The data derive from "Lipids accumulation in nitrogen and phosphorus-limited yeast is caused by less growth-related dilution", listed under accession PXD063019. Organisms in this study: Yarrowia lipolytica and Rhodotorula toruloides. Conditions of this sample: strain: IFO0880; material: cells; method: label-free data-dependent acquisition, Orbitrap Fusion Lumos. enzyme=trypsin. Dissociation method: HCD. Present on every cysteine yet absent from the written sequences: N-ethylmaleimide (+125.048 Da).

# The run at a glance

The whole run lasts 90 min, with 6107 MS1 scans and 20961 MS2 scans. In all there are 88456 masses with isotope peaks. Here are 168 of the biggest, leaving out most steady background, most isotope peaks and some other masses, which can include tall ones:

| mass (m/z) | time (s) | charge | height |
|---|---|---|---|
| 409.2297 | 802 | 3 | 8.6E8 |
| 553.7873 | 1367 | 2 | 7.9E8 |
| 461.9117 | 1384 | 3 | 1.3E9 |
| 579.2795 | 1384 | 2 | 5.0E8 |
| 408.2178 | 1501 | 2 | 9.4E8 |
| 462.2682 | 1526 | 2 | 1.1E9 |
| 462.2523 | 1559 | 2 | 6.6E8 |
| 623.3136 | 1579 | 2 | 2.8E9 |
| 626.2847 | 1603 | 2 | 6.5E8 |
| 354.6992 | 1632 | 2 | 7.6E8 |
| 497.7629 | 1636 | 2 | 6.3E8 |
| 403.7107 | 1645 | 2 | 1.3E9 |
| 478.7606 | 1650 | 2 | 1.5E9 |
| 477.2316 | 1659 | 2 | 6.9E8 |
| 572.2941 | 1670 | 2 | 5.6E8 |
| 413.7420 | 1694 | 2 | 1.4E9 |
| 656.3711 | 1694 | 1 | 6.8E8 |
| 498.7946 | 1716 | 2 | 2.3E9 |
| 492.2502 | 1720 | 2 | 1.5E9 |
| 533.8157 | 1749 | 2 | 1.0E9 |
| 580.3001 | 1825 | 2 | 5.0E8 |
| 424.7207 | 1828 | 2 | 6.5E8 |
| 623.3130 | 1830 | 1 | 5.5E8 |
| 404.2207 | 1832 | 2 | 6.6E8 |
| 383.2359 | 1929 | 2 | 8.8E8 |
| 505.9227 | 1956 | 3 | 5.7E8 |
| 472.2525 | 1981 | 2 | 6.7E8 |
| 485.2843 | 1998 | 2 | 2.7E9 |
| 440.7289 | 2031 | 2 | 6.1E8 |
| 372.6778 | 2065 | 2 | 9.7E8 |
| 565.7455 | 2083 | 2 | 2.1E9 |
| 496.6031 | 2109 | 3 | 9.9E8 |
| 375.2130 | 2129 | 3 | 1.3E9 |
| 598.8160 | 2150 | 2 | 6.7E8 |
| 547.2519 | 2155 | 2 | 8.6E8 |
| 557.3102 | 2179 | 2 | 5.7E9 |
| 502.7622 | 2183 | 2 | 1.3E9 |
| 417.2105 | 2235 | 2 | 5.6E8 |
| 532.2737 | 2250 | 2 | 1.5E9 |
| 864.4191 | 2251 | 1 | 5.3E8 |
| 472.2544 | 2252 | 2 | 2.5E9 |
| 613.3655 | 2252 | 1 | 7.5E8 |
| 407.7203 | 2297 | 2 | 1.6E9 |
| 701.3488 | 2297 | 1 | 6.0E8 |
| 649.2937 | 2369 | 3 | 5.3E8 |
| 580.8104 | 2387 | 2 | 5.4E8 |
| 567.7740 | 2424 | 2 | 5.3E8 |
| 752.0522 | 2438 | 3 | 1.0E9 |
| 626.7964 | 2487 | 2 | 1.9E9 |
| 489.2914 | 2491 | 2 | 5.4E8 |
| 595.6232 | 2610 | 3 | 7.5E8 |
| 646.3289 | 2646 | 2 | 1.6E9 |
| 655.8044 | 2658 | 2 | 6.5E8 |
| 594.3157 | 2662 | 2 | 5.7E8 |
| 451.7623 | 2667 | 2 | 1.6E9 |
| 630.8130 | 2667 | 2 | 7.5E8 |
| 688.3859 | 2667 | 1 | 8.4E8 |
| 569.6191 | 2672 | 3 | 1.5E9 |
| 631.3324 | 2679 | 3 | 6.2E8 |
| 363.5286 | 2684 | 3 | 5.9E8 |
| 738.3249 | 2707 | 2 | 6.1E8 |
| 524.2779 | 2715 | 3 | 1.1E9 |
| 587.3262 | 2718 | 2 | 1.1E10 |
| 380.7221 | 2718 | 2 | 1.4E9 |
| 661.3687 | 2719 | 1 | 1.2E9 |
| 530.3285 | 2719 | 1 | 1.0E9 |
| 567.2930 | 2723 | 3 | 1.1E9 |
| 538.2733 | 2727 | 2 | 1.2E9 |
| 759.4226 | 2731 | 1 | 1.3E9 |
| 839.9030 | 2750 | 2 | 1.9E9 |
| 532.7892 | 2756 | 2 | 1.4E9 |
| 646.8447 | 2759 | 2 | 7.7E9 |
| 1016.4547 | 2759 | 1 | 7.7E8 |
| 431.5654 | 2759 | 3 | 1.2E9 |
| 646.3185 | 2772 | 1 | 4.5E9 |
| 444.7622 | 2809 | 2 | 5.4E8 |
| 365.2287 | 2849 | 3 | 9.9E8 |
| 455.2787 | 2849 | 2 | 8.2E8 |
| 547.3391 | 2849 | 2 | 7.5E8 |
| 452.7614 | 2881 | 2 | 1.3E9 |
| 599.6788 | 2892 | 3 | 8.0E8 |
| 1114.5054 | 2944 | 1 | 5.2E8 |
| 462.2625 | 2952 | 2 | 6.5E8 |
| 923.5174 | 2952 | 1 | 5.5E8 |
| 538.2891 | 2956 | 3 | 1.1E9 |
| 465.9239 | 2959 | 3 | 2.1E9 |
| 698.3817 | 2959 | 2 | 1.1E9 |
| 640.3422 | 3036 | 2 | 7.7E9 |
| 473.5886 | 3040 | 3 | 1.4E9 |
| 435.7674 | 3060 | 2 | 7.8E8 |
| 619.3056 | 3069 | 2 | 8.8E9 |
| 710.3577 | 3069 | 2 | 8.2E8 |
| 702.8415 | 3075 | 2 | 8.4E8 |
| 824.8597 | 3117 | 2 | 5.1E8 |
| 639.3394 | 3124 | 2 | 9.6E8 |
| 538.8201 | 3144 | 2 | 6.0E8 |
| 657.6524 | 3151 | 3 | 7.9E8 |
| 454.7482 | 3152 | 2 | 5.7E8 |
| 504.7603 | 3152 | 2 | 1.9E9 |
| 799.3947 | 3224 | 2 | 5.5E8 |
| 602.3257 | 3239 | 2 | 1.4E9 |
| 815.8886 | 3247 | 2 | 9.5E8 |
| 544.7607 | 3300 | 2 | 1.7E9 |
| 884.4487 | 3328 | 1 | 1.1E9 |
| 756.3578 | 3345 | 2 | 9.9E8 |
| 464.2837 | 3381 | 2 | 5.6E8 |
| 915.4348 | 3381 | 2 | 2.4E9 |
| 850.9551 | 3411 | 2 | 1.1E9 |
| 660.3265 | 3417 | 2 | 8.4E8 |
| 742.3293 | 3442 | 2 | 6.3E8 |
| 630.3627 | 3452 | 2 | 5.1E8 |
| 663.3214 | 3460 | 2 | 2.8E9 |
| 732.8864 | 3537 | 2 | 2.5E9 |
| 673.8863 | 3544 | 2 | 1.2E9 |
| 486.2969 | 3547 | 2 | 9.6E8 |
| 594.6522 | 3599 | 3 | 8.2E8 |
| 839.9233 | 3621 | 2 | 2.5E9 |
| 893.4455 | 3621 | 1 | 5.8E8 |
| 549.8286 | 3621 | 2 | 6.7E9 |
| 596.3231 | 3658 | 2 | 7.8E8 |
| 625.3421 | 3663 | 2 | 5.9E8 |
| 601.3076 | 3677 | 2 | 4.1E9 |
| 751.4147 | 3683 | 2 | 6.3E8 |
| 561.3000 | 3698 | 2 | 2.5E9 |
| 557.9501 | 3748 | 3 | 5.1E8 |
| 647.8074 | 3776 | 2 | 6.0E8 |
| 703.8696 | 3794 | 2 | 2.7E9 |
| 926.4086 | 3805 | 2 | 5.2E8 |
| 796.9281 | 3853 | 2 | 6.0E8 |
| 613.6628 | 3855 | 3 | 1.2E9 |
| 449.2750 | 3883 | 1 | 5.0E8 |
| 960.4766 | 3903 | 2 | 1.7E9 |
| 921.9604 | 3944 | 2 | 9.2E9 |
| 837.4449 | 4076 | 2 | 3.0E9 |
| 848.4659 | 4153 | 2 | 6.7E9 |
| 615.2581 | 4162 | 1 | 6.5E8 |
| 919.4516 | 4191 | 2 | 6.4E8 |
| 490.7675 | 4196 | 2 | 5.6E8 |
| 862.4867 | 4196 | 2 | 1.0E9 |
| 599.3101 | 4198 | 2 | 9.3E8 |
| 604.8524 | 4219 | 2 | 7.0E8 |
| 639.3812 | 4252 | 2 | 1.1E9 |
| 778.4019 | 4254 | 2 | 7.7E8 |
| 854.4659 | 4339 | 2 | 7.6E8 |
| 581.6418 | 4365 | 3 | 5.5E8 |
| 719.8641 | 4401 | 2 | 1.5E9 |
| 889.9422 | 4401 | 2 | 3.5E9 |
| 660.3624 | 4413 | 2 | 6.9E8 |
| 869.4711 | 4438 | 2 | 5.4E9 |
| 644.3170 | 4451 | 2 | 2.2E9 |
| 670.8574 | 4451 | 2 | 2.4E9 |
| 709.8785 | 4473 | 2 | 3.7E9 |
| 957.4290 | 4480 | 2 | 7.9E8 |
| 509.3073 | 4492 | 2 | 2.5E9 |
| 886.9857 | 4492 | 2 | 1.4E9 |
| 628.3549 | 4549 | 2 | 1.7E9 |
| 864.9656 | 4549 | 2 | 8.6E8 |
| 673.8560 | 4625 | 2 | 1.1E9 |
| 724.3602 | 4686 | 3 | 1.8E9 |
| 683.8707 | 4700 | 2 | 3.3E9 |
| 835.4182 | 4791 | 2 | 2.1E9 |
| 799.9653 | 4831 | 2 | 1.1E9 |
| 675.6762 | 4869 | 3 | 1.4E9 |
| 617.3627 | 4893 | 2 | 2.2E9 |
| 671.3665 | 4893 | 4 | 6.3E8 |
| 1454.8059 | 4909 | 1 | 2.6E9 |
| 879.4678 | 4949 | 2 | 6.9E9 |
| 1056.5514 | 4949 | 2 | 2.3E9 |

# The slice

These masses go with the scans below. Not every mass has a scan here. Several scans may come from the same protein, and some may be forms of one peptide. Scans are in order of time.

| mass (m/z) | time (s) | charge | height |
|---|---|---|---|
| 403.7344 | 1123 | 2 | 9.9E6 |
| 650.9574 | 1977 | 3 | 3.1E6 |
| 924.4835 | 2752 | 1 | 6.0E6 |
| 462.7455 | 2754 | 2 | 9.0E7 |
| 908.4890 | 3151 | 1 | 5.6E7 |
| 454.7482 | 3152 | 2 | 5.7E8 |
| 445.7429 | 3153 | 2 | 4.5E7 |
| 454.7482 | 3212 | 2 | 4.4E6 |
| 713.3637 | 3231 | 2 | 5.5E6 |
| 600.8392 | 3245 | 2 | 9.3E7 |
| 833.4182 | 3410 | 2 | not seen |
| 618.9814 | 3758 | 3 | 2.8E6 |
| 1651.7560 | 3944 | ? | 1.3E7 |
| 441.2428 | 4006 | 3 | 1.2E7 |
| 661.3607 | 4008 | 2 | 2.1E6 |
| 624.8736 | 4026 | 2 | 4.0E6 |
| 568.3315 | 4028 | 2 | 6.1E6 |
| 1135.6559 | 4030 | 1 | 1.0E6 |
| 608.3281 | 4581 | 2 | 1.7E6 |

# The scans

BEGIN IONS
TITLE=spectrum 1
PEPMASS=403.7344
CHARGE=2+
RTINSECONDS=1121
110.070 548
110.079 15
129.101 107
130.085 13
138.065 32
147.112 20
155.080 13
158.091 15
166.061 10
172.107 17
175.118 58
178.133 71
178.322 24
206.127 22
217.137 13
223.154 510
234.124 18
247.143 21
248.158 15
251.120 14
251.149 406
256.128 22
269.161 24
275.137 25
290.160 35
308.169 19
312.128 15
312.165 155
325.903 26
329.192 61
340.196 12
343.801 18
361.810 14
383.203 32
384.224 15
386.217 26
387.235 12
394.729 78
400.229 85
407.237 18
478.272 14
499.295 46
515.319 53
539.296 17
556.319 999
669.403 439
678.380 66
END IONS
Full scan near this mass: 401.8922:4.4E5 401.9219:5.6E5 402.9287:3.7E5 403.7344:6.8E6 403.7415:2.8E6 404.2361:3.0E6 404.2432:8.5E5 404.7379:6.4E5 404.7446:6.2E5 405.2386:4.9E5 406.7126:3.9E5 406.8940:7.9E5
Plausible peptides:
1) HLGVAPGR 0.99
Peak identities: 175.118 (y1), 329.192 (y3), 400.229 (y4), 499.295 (y5), 556.319 (y6), 669.403 (y7), 251.149 (b2), 308.169 (b3), 407.237 (b4), 478.272 (b5), 158.091 (y1-NH3), 312.165 (y3-NH3), 383.203 (y4-NH3), 539.296 (y6-NH3), 290.160 (b3-H2O), 223.154 (a2), 394.729 (parent-H2O++), 155.080 (internal-PG), 110.070 (immonium H)

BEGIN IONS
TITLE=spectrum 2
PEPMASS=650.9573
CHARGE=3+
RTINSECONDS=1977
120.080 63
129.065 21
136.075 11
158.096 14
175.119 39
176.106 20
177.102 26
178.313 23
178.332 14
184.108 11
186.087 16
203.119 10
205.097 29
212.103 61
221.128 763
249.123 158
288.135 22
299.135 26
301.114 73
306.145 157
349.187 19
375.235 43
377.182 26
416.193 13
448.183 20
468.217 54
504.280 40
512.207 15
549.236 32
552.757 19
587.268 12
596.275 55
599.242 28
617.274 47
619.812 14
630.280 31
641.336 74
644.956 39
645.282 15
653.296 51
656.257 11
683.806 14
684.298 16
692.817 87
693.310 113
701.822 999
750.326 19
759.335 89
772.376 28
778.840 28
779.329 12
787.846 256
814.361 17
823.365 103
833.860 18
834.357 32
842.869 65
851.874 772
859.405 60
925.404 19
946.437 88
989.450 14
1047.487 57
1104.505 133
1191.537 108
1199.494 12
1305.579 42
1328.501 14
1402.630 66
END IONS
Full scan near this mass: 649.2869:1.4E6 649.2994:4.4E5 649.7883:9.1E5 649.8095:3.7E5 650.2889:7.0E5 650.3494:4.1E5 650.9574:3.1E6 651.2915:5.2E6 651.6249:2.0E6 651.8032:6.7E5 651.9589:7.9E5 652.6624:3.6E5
Plausible peptides:
1) TFGAGDPNSGTSSMHETVR 0.99
Peak identities: 175.119 (y1), 375.235 (y3), 504.280 (y4), 641.336 (y5), 772.376 (y6), 859.405 (y7), 946.437 (y8), 1047.487 (y9), 1104.505 (y10), 552.757 (y10++), 1191.537 (y11), 596.275 (y11++), 1305.579 (y12), 653.296 (y12++), 1402.630 (y13), 701.822 (y13++), 759.335 (y14++), 787.846 (y15++), 823.365 (y16++), 851.874 (y17++), 925.404 (y18++), 617.274 (y18+++), 249.123 (b2), 306.145 (b3), 377.182 (b4), 587.268 (y11-H2O++), 692.817 (y13-H2O++), 693.310 (y13-NH3++), 750.326 (y14-H2O++), 778.840 (y15-H2O++), 779.329 (y15-NH3++), 814.361 (y16-H2O++), 842.869 (y17-H2O++), 288.135 (b3-H2O), 416.193 (b5-H2O), 221.128 (a2), 349.187 (a4), 644.956 (parent-H2O+++), 645.282 (parent-NH3+++), 129.065 (internal-GA), 177.102 (internal-FG-CO), 184.108 (internal-PN-CO), 186.087 (internal-GAG), 205.097 (internal-FG), 212.103 (internal-PN), 299.135 (internal-PNS), 301.114 (internal-GAGD), 120.080 (immonium F)

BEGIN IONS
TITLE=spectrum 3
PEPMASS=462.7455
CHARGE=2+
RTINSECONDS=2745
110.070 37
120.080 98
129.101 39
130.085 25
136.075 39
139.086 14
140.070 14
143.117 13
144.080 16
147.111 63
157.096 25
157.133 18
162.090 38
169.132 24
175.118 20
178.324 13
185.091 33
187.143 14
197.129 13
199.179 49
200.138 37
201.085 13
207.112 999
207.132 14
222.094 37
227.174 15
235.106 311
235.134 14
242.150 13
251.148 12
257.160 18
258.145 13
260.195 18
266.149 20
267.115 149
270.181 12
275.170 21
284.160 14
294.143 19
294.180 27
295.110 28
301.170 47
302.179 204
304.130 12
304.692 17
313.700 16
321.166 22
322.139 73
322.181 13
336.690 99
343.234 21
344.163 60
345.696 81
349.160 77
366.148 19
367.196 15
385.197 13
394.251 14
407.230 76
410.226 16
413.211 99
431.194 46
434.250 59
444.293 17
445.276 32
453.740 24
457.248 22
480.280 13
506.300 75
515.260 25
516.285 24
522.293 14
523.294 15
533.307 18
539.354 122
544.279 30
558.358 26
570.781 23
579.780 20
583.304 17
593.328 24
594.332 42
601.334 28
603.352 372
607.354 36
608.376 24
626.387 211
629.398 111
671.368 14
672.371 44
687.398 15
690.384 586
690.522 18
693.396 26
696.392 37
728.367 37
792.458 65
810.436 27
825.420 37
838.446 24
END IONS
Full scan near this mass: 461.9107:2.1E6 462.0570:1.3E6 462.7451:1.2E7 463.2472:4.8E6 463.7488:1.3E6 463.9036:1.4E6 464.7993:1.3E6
Plausible peptides:
1) SFSPVM[Oxidation]IK 0.99
Peak identities: 147.111 (y1), 260.195 (y2), 407.230 (y3), 506.300 (y4), 603.352 (y5), 302.179 (y5++), 690.384 (y6), 345.696 (y6++), 235.106 (b2), 322.139 (b3), 129.101 (y1-H2O), 130.085 (y1-NH3), 343.234 (y3-CH4SO), 539.354 (y5-CH4SO), 270.181 (y5-CH4SO++), 626.387 (y6-CH4SO), 672.371 (y6-H2O), 336.690 (y6-H2O++), 410.226 (y7-H2O++), 304.130 (b3-H2O), 207.112 (a2), 294.143 (a3), 453.740 (parent-H2O++), 157.096 (internal-SP-CO), 169.132 (internal-PV-CO), 185.091 (internal-SP), 197.129 (internal-PV), 266.149 (internal-SPV-H2O), 284.160 (internal-SPV), 344.163 (internal-PVM[Oxidation]), 431.194 (internal-SPVM[Oxidation]), 457.248 (internal-PVM[Oxidation]I), 120.080 (immonium F)
Probably mixed in: MYALGIQK/2 at m/z 462.25, with 275.170 (y2), 295.110 (b2), 366.148 (b3), 445.276 (y4), 558.358 (y5), 629.398 (y6), 792.458 (y7)

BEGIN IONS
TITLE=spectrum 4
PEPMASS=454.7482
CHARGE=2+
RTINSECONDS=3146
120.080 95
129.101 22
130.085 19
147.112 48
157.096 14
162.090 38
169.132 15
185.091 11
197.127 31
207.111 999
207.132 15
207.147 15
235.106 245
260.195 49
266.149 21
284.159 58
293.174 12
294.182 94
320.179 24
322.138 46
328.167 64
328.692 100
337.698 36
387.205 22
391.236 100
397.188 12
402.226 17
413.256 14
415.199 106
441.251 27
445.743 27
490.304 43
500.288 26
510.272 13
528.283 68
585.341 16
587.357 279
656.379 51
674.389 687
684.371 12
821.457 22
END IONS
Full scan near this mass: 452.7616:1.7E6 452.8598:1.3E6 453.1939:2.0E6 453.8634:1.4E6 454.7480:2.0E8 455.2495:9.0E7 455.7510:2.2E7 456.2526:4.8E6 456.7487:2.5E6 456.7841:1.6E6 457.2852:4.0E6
Against scan 3, the neutral mass is about 15.99 Da lighter. Recurring here: scan 3's b2, b3, y1 and y2. Moved by the same mass, divided by the ion's charge: that scan's y3 to 391.236, y4 to 490.304, y5 to 587.357, y5++ to 294.182, y6 to 674.389.
Plausible peptides:
1) SFSPVMIK 0.99
Peak identities: 147.112 (y1), 260.195 (y2), 391.236 (y3), 490.304 (y4), 587.357 (y5), 294.182 (y5++), 674.389 (y6), 337.698 (y6++), 821.457 (y7), 235.106 (b2), 322.138 (b3), 129.101 (y1-H2O), 130.085 (y1-NH3), 656.379 (y6-H2O), 328.692 (y6-H2O++), 402.226 (y7-H2O++), 207.111 (a2), 445.743 (parent-H2O++), 157.096 (internal-SP-CO), 169.132 (internal-PV-CO), 185.091 (internal-SP), 197.127 (internal-PV), 266.149 (internal-SPV-H2O), 284.159 (internal-SPV), 328.167 (internal-PVM), 415.199 (internal-SPVM), 441.251 (internal-PVMI), 120.080 (immonium F)

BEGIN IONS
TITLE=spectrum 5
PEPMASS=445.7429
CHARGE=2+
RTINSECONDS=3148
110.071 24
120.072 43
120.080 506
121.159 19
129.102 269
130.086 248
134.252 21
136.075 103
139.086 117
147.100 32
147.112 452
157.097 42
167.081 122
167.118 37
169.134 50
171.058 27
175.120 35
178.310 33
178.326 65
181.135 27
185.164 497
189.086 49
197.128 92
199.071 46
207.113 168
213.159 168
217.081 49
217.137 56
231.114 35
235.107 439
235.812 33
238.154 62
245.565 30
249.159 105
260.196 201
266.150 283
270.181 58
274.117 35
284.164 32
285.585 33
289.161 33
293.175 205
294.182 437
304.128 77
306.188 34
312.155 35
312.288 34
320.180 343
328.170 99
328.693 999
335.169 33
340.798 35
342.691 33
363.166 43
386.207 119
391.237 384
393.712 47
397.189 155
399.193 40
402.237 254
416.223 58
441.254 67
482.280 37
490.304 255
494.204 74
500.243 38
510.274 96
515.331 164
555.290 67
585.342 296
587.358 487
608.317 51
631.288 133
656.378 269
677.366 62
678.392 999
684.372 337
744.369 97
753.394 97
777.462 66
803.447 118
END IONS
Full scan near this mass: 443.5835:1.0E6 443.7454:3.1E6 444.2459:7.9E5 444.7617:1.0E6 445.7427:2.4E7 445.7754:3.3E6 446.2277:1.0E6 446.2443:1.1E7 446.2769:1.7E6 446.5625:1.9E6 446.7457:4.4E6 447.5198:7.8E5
Against scan 4, this peptide measures about 18.01 Da lighter. Shared peaks include scan 4's b2, y1, y2, y3, y4, y5 and y5++. Shifted by that mass, divided by the ion's charge: scan 4's b3 to 304.128, y6 to 656.378, y6++ to 328.693, y7 to 803.447.
Plausible peptides:
1) SFS[Dehydrated]PVMIK 0.90
Peak identities: 147.112 (y1), 260.196 (y2), 391.237 (y3), 490.304 (y4), 587.358 (y5), 294.182 (y5++), 656.378 (y6), 328.693 (y6++), 803.447 (y7), 235.107 (b2), 304.128 (b3), 631.288 (b6), 744.369 (b7), 129.102 (y1-H2O), 130.086 (y1-NH3), 320.180 (y6-NH3++), 393.712 (y7-NH3++), 207.113 (a2), 139.086 (internal-S[Dehydrated]P-CO), 167.081 (internal-S[Dehydrated]P), 169.134 (internal-PV-CO), 197.128 (internal-PV), 231.114 (internal-VM), 266.150 (internal-S[Dehydrated]PV), 328.170 (internal-PVM), 397.189 (internal-S[Dehydrated]PVM), 441.254 (internal-PVMI), 120.080 (immonium F)

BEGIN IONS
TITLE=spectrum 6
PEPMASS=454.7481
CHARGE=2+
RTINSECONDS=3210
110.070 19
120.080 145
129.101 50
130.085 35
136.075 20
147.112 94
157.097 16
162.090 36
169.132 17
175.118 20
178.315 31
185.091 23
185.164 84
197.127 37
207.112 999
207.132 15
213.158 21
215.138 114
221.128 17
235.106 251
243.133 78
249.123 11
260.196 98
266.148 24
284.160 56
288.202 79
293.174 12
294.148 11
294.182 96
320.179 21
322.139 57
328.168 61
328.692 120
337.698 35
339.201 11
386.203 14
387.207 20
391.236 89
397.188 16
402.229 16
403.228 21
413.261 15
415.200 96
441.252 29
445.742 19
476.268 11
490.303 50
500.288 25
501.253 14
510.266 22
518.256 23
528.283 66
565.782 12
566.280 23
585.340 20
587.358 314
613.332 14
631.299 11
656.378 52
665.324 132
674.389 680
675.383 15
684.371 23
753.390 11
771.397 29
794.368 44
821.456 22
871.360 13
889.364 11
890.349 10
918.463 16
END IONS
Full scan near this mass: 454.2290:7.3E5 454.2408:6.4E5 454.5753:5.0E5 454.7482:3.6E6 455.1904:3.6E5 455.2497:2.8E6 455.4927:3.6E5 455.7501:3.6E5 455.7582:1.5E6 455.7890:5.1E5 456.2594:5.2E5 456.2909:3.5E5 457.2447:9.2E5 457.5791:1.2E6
Same precursor as scan 4. The peaks in common include scan 4's y2, y3, y4, y5, y5++, y6, y6++ and y7.
Plausible peptides:
1) SFSPVMIK 0.99
Peak identities: 147.112 (y1), 260.196 (y2), 391.236 (y3), 490.303 (y4), 587.358 (y5), 294.182 (y5++), 674.389 (y6), 337.698 (y6++), 821.456 (y7), 235.106 (b2), 322.139 (b3), 518.256 (b5), 129.101 (y1-H2O), 130.085 (y1-NH3), 656.378 (y6-H2O), 328.692 (y6-H2O++), 402.229 (y7-H2O++), 207.112 (a2), 445.742 (parent-H2O++), 157.097 (internal-SP-CO), 169.132 (internal-PV-CO), 185.091 (internal-SP), 197.127 (internal-PV), 266.148 (internal-SPV-H2O), 284.160 (internal-SPV), 328.168 (internal-PVM), 415.200 (internal-SPVM), 441.252 (internal-PVMI), 120.080 (immonium F)

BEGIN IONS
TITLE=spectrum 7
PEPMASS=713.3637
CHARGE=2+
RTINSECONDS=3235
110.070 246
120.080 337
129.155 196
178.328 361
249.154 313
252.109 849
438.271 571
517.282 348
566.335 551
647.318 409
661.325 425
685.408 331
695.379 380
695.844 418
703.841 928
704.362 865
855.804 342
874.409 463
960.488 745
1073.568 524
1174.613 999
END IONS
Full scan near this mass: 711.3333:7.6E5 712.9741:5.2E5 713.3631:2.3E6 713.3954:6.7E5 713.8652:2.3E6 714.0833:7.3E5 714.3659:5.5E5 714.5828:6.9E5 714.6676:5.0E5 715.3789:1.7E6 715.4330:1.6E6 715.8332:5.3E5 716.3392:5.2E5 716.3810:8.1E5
Plausible peptides:
1) NHTLWQEALASR 0.80
2) none of these 0.20
Peak identities: 960.488 (y8), 1073.568 (y9), 1174.613 (y10), 252.109 (b2), 704.362 (parent-H2O++), 110.070 (immonium H)

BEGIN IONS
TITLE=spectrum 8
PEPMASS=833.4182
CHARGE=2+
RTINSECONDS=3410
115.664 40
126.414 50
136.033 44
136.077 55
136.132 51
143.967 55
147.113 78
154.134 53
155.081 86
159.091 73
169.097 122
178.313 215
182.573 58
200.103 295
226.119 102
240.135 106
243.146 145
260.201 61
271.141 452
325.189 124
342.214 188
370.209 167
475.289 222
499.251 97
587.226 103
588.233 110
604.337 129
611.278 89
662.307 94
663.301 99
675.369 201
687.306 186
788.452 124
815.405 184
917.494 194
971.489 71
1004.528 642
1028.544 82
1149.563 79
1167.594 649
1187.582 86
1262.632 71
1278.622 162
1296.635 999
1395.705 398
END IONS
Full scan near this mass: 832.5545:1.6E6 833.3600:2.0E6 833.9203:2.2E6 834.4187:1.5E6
Plausible peptides:
1) GAAAVEYSELAESQIK 0.99
Peak identities: 147.113 (y1), 260.201 (y2), 475.289 (y4), 604.337 (y5), 675.369 (y6), 788.452 (y7), 917.494 (y8), 1004.528 (y9), 1167.594 (y10), 1296.635 (y11), 1395.705 (y12), 200.103 (b3), 271.141 (b4), 370.209 (b5), 499.251 (b6), 662.307 (b7), 1278.622 (y11-H2O), 243.146 (a4), 342.214 (a5), 136.077 (immonium Y)

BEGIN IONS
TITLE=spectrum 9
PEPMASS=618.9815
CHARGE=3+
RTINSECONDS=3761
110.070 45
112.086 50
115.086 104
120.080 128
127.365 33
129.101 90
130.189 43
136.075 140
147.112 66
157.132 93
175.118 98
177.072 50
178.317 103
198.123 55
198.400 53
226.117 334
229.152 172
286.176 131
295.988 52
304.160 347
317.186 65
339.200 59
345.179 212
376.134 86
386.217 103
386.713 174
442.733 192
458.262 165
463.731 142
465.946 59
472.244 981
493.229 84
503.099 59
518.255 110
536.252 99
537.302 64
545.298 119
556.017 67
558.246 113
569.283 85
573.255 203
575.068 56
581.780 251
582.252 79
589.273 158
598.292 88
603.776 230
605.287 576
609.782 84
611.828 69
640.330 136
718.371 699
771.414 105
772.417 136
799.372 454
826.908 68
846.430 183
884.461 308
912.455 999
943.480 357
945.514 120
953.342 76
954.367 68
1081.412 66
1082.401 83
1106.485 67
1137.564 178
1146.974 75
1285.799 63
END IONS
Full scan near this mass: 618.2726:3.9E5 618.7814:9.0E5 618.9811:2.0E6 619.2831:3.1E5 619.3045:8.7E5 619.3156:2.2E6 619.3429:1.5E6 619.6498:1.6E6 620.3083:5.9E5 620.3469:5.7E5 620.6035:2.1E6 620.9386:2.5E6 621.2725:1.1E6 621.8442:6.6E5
Plausible peptides:
1) AIEFHGSGIPQLSVDER 0.99
Peak identities: 175.118 (y1), 304.160 (y2), 518.255 (y4), 605.287 (y5), 718.371 (y6), 846.430 (y7), 943.480 (y8), 472.244 (y8++), 598.292 (b5), 799.372 (b8), 912.455 (b9), 1137.564 (b11), 569.283 (b11++), 463.731 (y8-NH3++), 826.908 (y15-H2O++), 157.132 (a2), 286.176 (a3), 884.461 (a9), 198.123 (internal-PQ-CO), 226.117 (internal-PQ), 339.200 (internal-IPQ), 640.330 (internal-PQLSVD), 110.070 (immonium H), 112.086 (immonium R-NH3), 120.080 (immonium F)

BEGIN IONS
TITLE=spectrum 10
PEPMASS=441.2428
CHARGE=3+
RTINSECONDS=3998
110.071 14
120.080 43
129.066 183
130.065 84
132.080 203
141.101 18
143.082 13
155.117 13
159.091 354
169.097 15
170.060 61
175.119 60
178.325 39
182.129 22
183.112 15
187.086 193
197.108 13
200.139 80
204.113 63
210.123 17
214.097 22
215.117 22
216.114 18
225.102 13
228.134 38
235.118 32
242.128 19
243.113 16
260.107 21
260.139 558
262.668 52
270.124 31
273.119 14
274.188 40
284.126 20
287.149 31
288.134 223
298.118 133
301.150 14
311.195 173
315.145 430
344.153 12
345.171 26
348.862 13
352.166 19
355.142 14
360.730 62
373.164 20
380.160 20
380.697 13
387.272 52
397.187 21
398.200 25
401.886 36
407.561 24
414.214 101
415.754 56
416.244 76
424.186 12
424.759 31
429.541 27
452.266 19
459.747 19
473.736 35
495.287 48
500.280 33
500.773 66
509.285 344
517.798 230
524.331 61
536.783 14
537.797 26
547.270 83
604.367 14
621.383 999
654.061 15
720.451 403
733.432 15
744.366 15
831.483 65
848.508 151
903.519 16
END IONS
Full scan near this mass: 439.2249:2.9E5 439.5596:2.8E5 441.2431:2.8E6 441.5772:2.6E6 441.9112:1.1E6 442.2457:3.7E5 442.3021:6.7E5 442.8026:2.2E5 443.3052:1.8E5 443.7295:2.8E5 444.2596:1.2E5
Plausible peptides:
1) TWWQVPHIVR 0.99
Peak identities: 175.119 (y1), 274.188 (y2), 387.272 (y3), 524.331 (y4), 262.668 (y4++), 621.383 (y5), 311.195 (y5++), 720.451 (y6), 360.730 (y6++), 848.508 (y7), 424.759 (y7++), 517.798 (y8++), 407.561 (y9+++), 288.134 (b2), 831.483 (y7-NH3), 416.244 (y7-NH3++), 509.285 (y8-NH3++), 270.124 (b2-H2O), 260.139 (a2), 200.139 (internal-QV-CO), 228.134 (internal-QV), 235.118 (internal-PH), 287.149 (internal-WQ-CO), 315.145 (internal-WQ), 345.171 (internal-WW-CO), 373.164 (internal-WW), 414.214 (internal-WQV), 110.071 (immonium H), 159.091 (immonium W)

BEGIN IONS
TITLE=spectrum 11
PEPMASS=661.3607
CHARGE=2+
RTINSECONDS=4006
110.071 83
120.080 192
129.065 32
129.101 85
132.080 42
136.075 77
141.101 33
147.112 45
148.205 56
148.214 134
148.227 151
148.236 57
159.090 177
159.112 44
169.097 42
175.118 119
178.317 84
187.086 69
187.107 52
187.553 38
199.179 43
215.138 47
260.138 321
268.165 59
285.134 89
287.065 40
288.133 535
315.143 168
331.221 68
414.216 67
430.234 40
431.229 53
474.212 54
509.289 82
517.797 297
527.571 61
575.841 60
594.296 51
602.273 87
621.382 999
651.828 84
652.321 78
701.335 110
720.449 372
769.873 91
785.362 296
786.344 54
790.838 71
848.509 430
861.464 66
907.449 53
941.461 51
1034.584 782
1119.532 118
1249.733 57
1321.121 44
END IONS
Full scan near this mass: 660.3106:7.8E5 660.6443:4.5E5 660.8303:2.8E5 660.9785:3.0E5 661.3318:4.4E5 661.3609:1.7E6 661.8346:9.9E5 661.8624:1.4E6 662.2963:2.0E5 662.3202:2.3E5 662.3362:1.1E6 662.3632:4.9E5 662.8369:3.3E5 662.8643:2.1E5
Same neutral mass as scan 10, at another charge and at about the same time. The peaks in common include that scan's b2, y1, y5, y6, y7 and y8++.
Plausible peptides:
1) TWWQVPHIVR 0.99
Peak identities: 175.118 (y1), 621.382 (y5), 720.449 (y6), 848.509 (y7), 1034.584 (y8), 517.797 (y8++), 288.133 (b2), 474.212 (b3), 602.273 (b4), 701.335 (b5), 509.289 (y8-NH3++), 260.138 (a2), 315.143 (internal-WQ), 110.071 (immonium H), 159.090 (immonium W)

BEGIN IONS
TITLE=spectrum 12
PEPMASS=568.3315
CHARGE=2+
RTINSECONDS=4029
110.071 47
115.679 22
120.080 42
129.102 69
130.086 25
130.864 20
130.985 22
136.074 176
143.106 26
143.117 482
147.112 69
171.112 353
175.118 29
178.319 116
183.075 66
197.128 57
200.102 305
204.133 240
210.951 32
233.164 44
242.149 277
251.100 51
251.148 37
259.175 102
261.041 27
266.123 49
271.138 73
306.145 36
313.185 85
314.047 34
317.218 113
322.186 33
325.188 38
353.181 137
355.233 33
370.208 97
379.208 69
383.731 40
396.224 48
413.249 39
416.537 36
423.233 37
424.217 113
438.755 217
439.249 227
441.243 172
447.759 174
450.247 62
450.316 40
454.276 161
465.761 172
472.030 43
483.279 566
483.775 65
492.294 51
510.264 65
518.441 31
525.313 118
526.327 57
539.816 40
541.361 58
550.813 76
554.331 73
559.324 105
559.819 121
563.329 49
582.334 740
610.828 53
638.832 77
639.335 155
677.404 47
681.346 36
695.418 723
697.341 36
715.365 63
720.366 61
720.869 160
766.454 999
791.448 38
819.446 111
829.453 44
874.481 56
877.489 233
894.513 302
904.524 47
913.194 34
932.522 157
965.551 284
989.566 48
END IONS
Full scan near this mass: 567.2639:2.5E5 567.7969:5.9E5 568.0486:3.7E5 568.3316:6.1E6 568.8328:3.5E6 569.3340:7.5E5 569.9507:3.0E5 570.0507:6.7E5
Plausible peptides:
1) GLAQALGAHLGK 0.99
Peak identities: 147.112 (y1), 204.133 (y2), 317.218 (y3), 454.276 (y4), 525.313 (y5), 582.334 (y6), 695.418 (y7), 766.454 (y8), 383.731 (y8++), 894.513 (y9), 447.759 (y9++), 965.551 (y10), 483.279 (y10++), 539.816 (y11++), 171.112 (b2), 242.149 (b3), 370.208 (b4), 441.243 (b5), 554.331 (b6), 819.446 (b9), 932.522 (b10), 129.102 (y1-H2O), 130.086 (y1-NH3), 877.489 (y9-NH3), 439.249 (y9-NH3++), 353.181 (b4-NH3), 423.233 (b5-H2O), 424.217 (b5-NH3), 143.117 (a2), 413.249 (a5), 791.448 (a9), 559.324 (parent-H2O++), 559.819 (parent-NH3++), 200.102 (internal-AQ), 251.148 (internal-HL), 266.123 (internal-GAH), 271.138 (internal-AQA), 313.185 (internal-LAQ), 322.186 (internal-AHL), 379.208 (internal-LGAH), 110.071 (immonium H)

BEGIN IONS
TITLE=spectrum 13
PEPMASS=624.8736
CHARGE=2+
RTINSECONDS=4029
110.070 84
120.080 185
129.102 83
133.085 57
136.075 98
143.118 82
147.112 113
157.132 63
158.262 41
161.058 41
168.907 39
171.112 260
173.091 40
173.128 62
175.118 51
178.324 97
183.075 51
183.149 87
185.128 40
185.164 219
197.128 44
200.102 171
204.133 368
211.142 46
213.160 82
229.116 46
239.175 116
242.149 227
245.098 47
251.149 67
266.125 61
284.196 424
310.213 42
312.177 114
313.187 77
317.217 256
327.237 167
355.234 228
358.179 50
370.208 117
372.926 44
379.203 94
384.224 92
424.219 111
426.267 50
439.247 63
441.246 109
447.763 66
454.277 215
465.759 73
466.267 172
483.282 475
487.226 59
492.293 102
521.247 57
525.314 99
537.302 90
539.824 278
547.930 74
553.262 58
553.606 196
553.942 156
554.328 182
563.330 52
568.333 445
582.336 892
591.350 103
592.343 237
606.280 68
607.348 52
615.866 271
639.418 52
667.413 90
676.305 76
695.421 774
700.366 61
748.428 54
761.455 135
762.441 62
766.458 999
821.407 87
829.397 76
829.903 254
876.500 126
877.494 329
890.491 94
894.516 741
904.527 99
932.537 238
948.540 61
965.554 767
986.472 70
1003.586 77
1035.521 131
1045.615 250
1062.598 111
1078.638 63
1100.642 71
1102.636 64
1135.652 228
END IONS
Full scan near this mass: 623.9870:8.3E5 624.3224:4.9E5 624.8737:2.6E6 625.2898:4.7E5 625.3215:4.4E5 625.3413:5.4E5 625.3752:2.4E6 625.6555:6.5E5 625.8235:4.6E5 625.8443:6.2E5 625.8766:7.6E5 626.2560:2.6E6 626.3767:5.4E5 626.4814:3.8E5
Relative to scan 12, the neutral mass is about 113.08 Da heavier. Recurring here: scan 12's y6, y7, y8, y9, y9++, y10, y10++ and y11++. Moved by the same mass: that scan's b2 to 284.196 (b3 here), b3 to 355.234 (b4 here), b5 to 554.328 (b6 here), b6 to 667.413 (b7 here), b9 to 932.537 (b10 here).
Plausible peptides:
1) IGLAQALGAHLGK 0.99
Peak identities: 147.112 (y1), 204.133 (y2), 317.217 (y3), 454.277 (y4), 525.314 (y5), 582.336 (y6), 695.421 (y7), 766.458 (y8), 894.516 (y9), 447.763 (y9++), 965.554 (y10), 483.282 (y10++), 1078.638 (y11), 539.824 (y11++), 1135.652 (y12), 568.333 (y12++), 171.112 (b2), 284.196 (b3), 355.234 (b4), 554.328 (b6), 667.413 (b7), 932.537 (b10), 1045.615 (b11), 1102.636 (b12), 129.102 (y1-H2O), 877.494 (y9-NH3), 439.247 (y9-NH3++), 466.267 (b5-NH3), 537.302 (b6-NH3), 143.118 (a2), 327.237 (a4), 639.418 (a7), 615.866 (parent-H2O++), 157.132 (internal-LA-CO), 185.128 (internal-LA), 200.102 (internal-AQ), 242.149 (internal-GLA), 251.149 (internal-HL), 266.125 (internal-GAH), 313.187 (internal-LAQ), 370.208 (internal-GLAQ), 384.224 (internal-LAQA), 110.070 (immonium H)

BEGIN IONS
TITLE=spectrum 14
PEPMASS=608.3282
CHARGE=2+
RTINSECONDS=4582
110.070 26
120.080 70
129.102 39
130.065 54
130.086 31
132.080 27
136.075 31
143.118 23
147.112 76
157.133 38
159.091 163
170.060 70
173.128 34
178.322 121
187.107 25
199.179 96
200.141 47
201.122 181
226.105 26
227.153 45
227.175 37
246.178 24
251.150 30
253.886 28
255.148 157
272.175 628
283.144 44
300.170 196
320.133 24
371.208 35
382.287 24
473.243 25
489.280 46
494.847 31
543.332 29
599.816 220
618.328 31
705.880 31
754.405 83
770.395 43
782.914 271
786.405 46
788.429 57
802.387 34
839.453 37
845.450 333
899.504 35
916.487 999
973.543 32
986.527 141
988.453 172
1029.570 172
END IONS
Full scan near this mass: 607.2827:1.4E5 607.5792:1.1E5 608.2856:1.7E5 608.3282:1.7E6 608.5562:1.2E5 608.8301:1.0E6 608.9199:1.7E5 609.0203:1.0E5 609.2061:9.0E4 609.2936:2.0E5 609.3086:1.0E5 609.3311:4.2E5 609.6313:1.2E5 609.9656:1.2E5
Plausible peptides:
1) WLAGGLEGWVK 0.99
Peak identities: 147.112 (y1), 246.178 (y2), 489.280 (y4), 618.328 (y5), 788.429 (y7), 845.450 (y8), 916.487 (y9), 1029.570 (y10), 300.170 (b2), 371.208 (b3), 129.102 (y1-H2O), 130.086 (y1-NH3), 272.175 (a2), 599.816 (parent-NH3++), 159.091 (immonium W)

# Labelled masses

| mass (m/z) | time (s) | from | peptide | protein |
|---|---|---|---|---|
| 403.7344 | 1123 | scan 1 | HLGVAPGR | Glutamate carboxypeptidase II (A0A2S9ZXE8) |
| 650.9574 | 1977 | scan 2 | TFGAGDPNSGTSSMHETVR | Glutamate carboxypeptidase II (A0A2S9ZXE8) |
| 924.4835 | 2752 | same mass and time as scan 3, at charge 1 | SFSPVM[Oxidation]IK | BY PROTMAP: gi|342320486|gb|EGU12426.1| C-1-tetrahydrofolate synthase [Rhodotorula glutinis ATCC 204091] (A0A0K3CE32) |
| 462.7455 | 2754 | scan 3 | SFSPVM[Oxidation]IK | BY PROTMAP: gi|342320486|gb|EGU12426.1| C-1-tetrahydrofolate synthase [Rhodotorula glutinis ATCC 204091] (A0A0K3CE32) |
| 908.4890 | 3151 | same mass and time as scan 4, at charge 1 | SFSPVMIK | BY PROTMAP: gi|342320486|gb|EGU12426.1| C-1-tetrahydrofolate synthase [Rhodotorula glutinis ATCC 204091] (A0A0K3CE32) |
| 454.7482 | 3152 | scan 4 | SFSPVMIK | BY PROTMAP: gi|342320486|gb|EGU12426.1| C-1-tetrahydrofolate synthase [Rhodotorula glutinis ATCC 204091] (A0A0K3CE32) |
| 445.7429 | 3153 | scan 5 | SFS[Dehydrated]PVMIK | BY PROTMAP: gi|342320486|gb|EGU12426.1| C-1-tetrahydrofolate synthase [Rhodotorula glutinis ATCC 204091] (A0A0K3CE32) |
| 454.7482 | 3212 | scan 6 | SFSPVMIK | BY PROTMAP: gi|342320486|gb|EGU12426.1| C-1-tetrahydrofolate synthase [Rhodotorula glutinis ATCC 204091] (A0A0K3CE32) |
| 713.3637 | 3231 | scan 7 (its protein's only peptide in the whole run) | NHTLWQEALASR (uncertain) | FGENESH: predicted gene_10.100 protein (A0A0K3CL37), if the peptide is right (rests on one peptide) |
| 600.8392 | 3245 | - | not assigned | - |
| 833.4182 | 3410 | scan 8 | GAAAVEYSELAESQIK | BY PROTMAP: gi|342320486|gb|EGU12426.1| C-1-tetrahydrofolate synthase [Rhodotorula glutinis ATCC 204091] (A0A0K3CE32) |
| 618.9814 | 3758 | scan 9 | AIEFHGSGIPQLSVDER | Homoaconitase, mitochondrial (A0A0K3CFR8) |
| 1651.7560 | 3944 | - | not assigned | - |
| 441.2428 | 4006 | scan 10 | TWWQVPHIVR | Homoaconitase, mitochondrial (A0A0K3CFR8) |
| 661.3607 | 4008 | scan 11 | TWWQVPHIVR | Homoaconitase, mitochondrial (A0A0K3CFR8) |
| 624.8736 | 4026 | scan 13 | IGLAQALGAHLGK | BY PROTMAP: gi|342320486|gb|EGU12426.1| C-1-tetrahydrofolate synthase [Rhodotorula glutinis ATCC 204091] (A0A0K3CE32) |
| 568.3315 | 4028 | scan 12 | GLAQALGAHLGK | BY PROTMAP: gi|342320486|gb|EGU12426.1| C-1-tetrahydrofolate synthase [Rhodotorula glutinis ATCC 204091] (A0A0K3CE32) |
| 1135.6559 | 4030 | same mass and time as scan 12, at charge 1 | GLAQALGAHLGK | BY PROTMAP: gi|342320486|gb|EGU12426.1| C-1-tetrahydrofolate synthase [Rhodotorula glutinis ATCC 204091] (A0A0K3CE32) |
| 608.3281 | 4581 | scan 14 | WLAGGLEGWVK | Homoaconitase, mitochondrial (A0A0K3CFR8) |

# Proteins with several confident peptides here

- Scans 1 and 2: 2 peptides of Glutamate carboxypeptidase II (AAT19DRAFT_11171, A0A2S9ZXE8). These scans cover residues 518-536 and 826-833 of its 882 residues.
- Scans 3, 4, 5, 6, 8, 12 and 13: 4 peptides of BY PROTMAP: gi|342320486|gb|EGU12426.1| C-1-tetrahydrofolate synthase [Rhodotorula glutinis ATCC 204091] (FGENESH: predicted gene_7.245, A0A0K3CE32). These scans cover residues 459-471, 556-563 and 911-926 of its 1029 residues.
- Scans 9, 10, 11 and 14: 3 peptides of Homoaconitase, mitochondrial (FGENESH: predicted gene_8.285, A0A0K3CFR8). These scans cover residues 177-186, 219-235 and 712-722 of its 727 residues.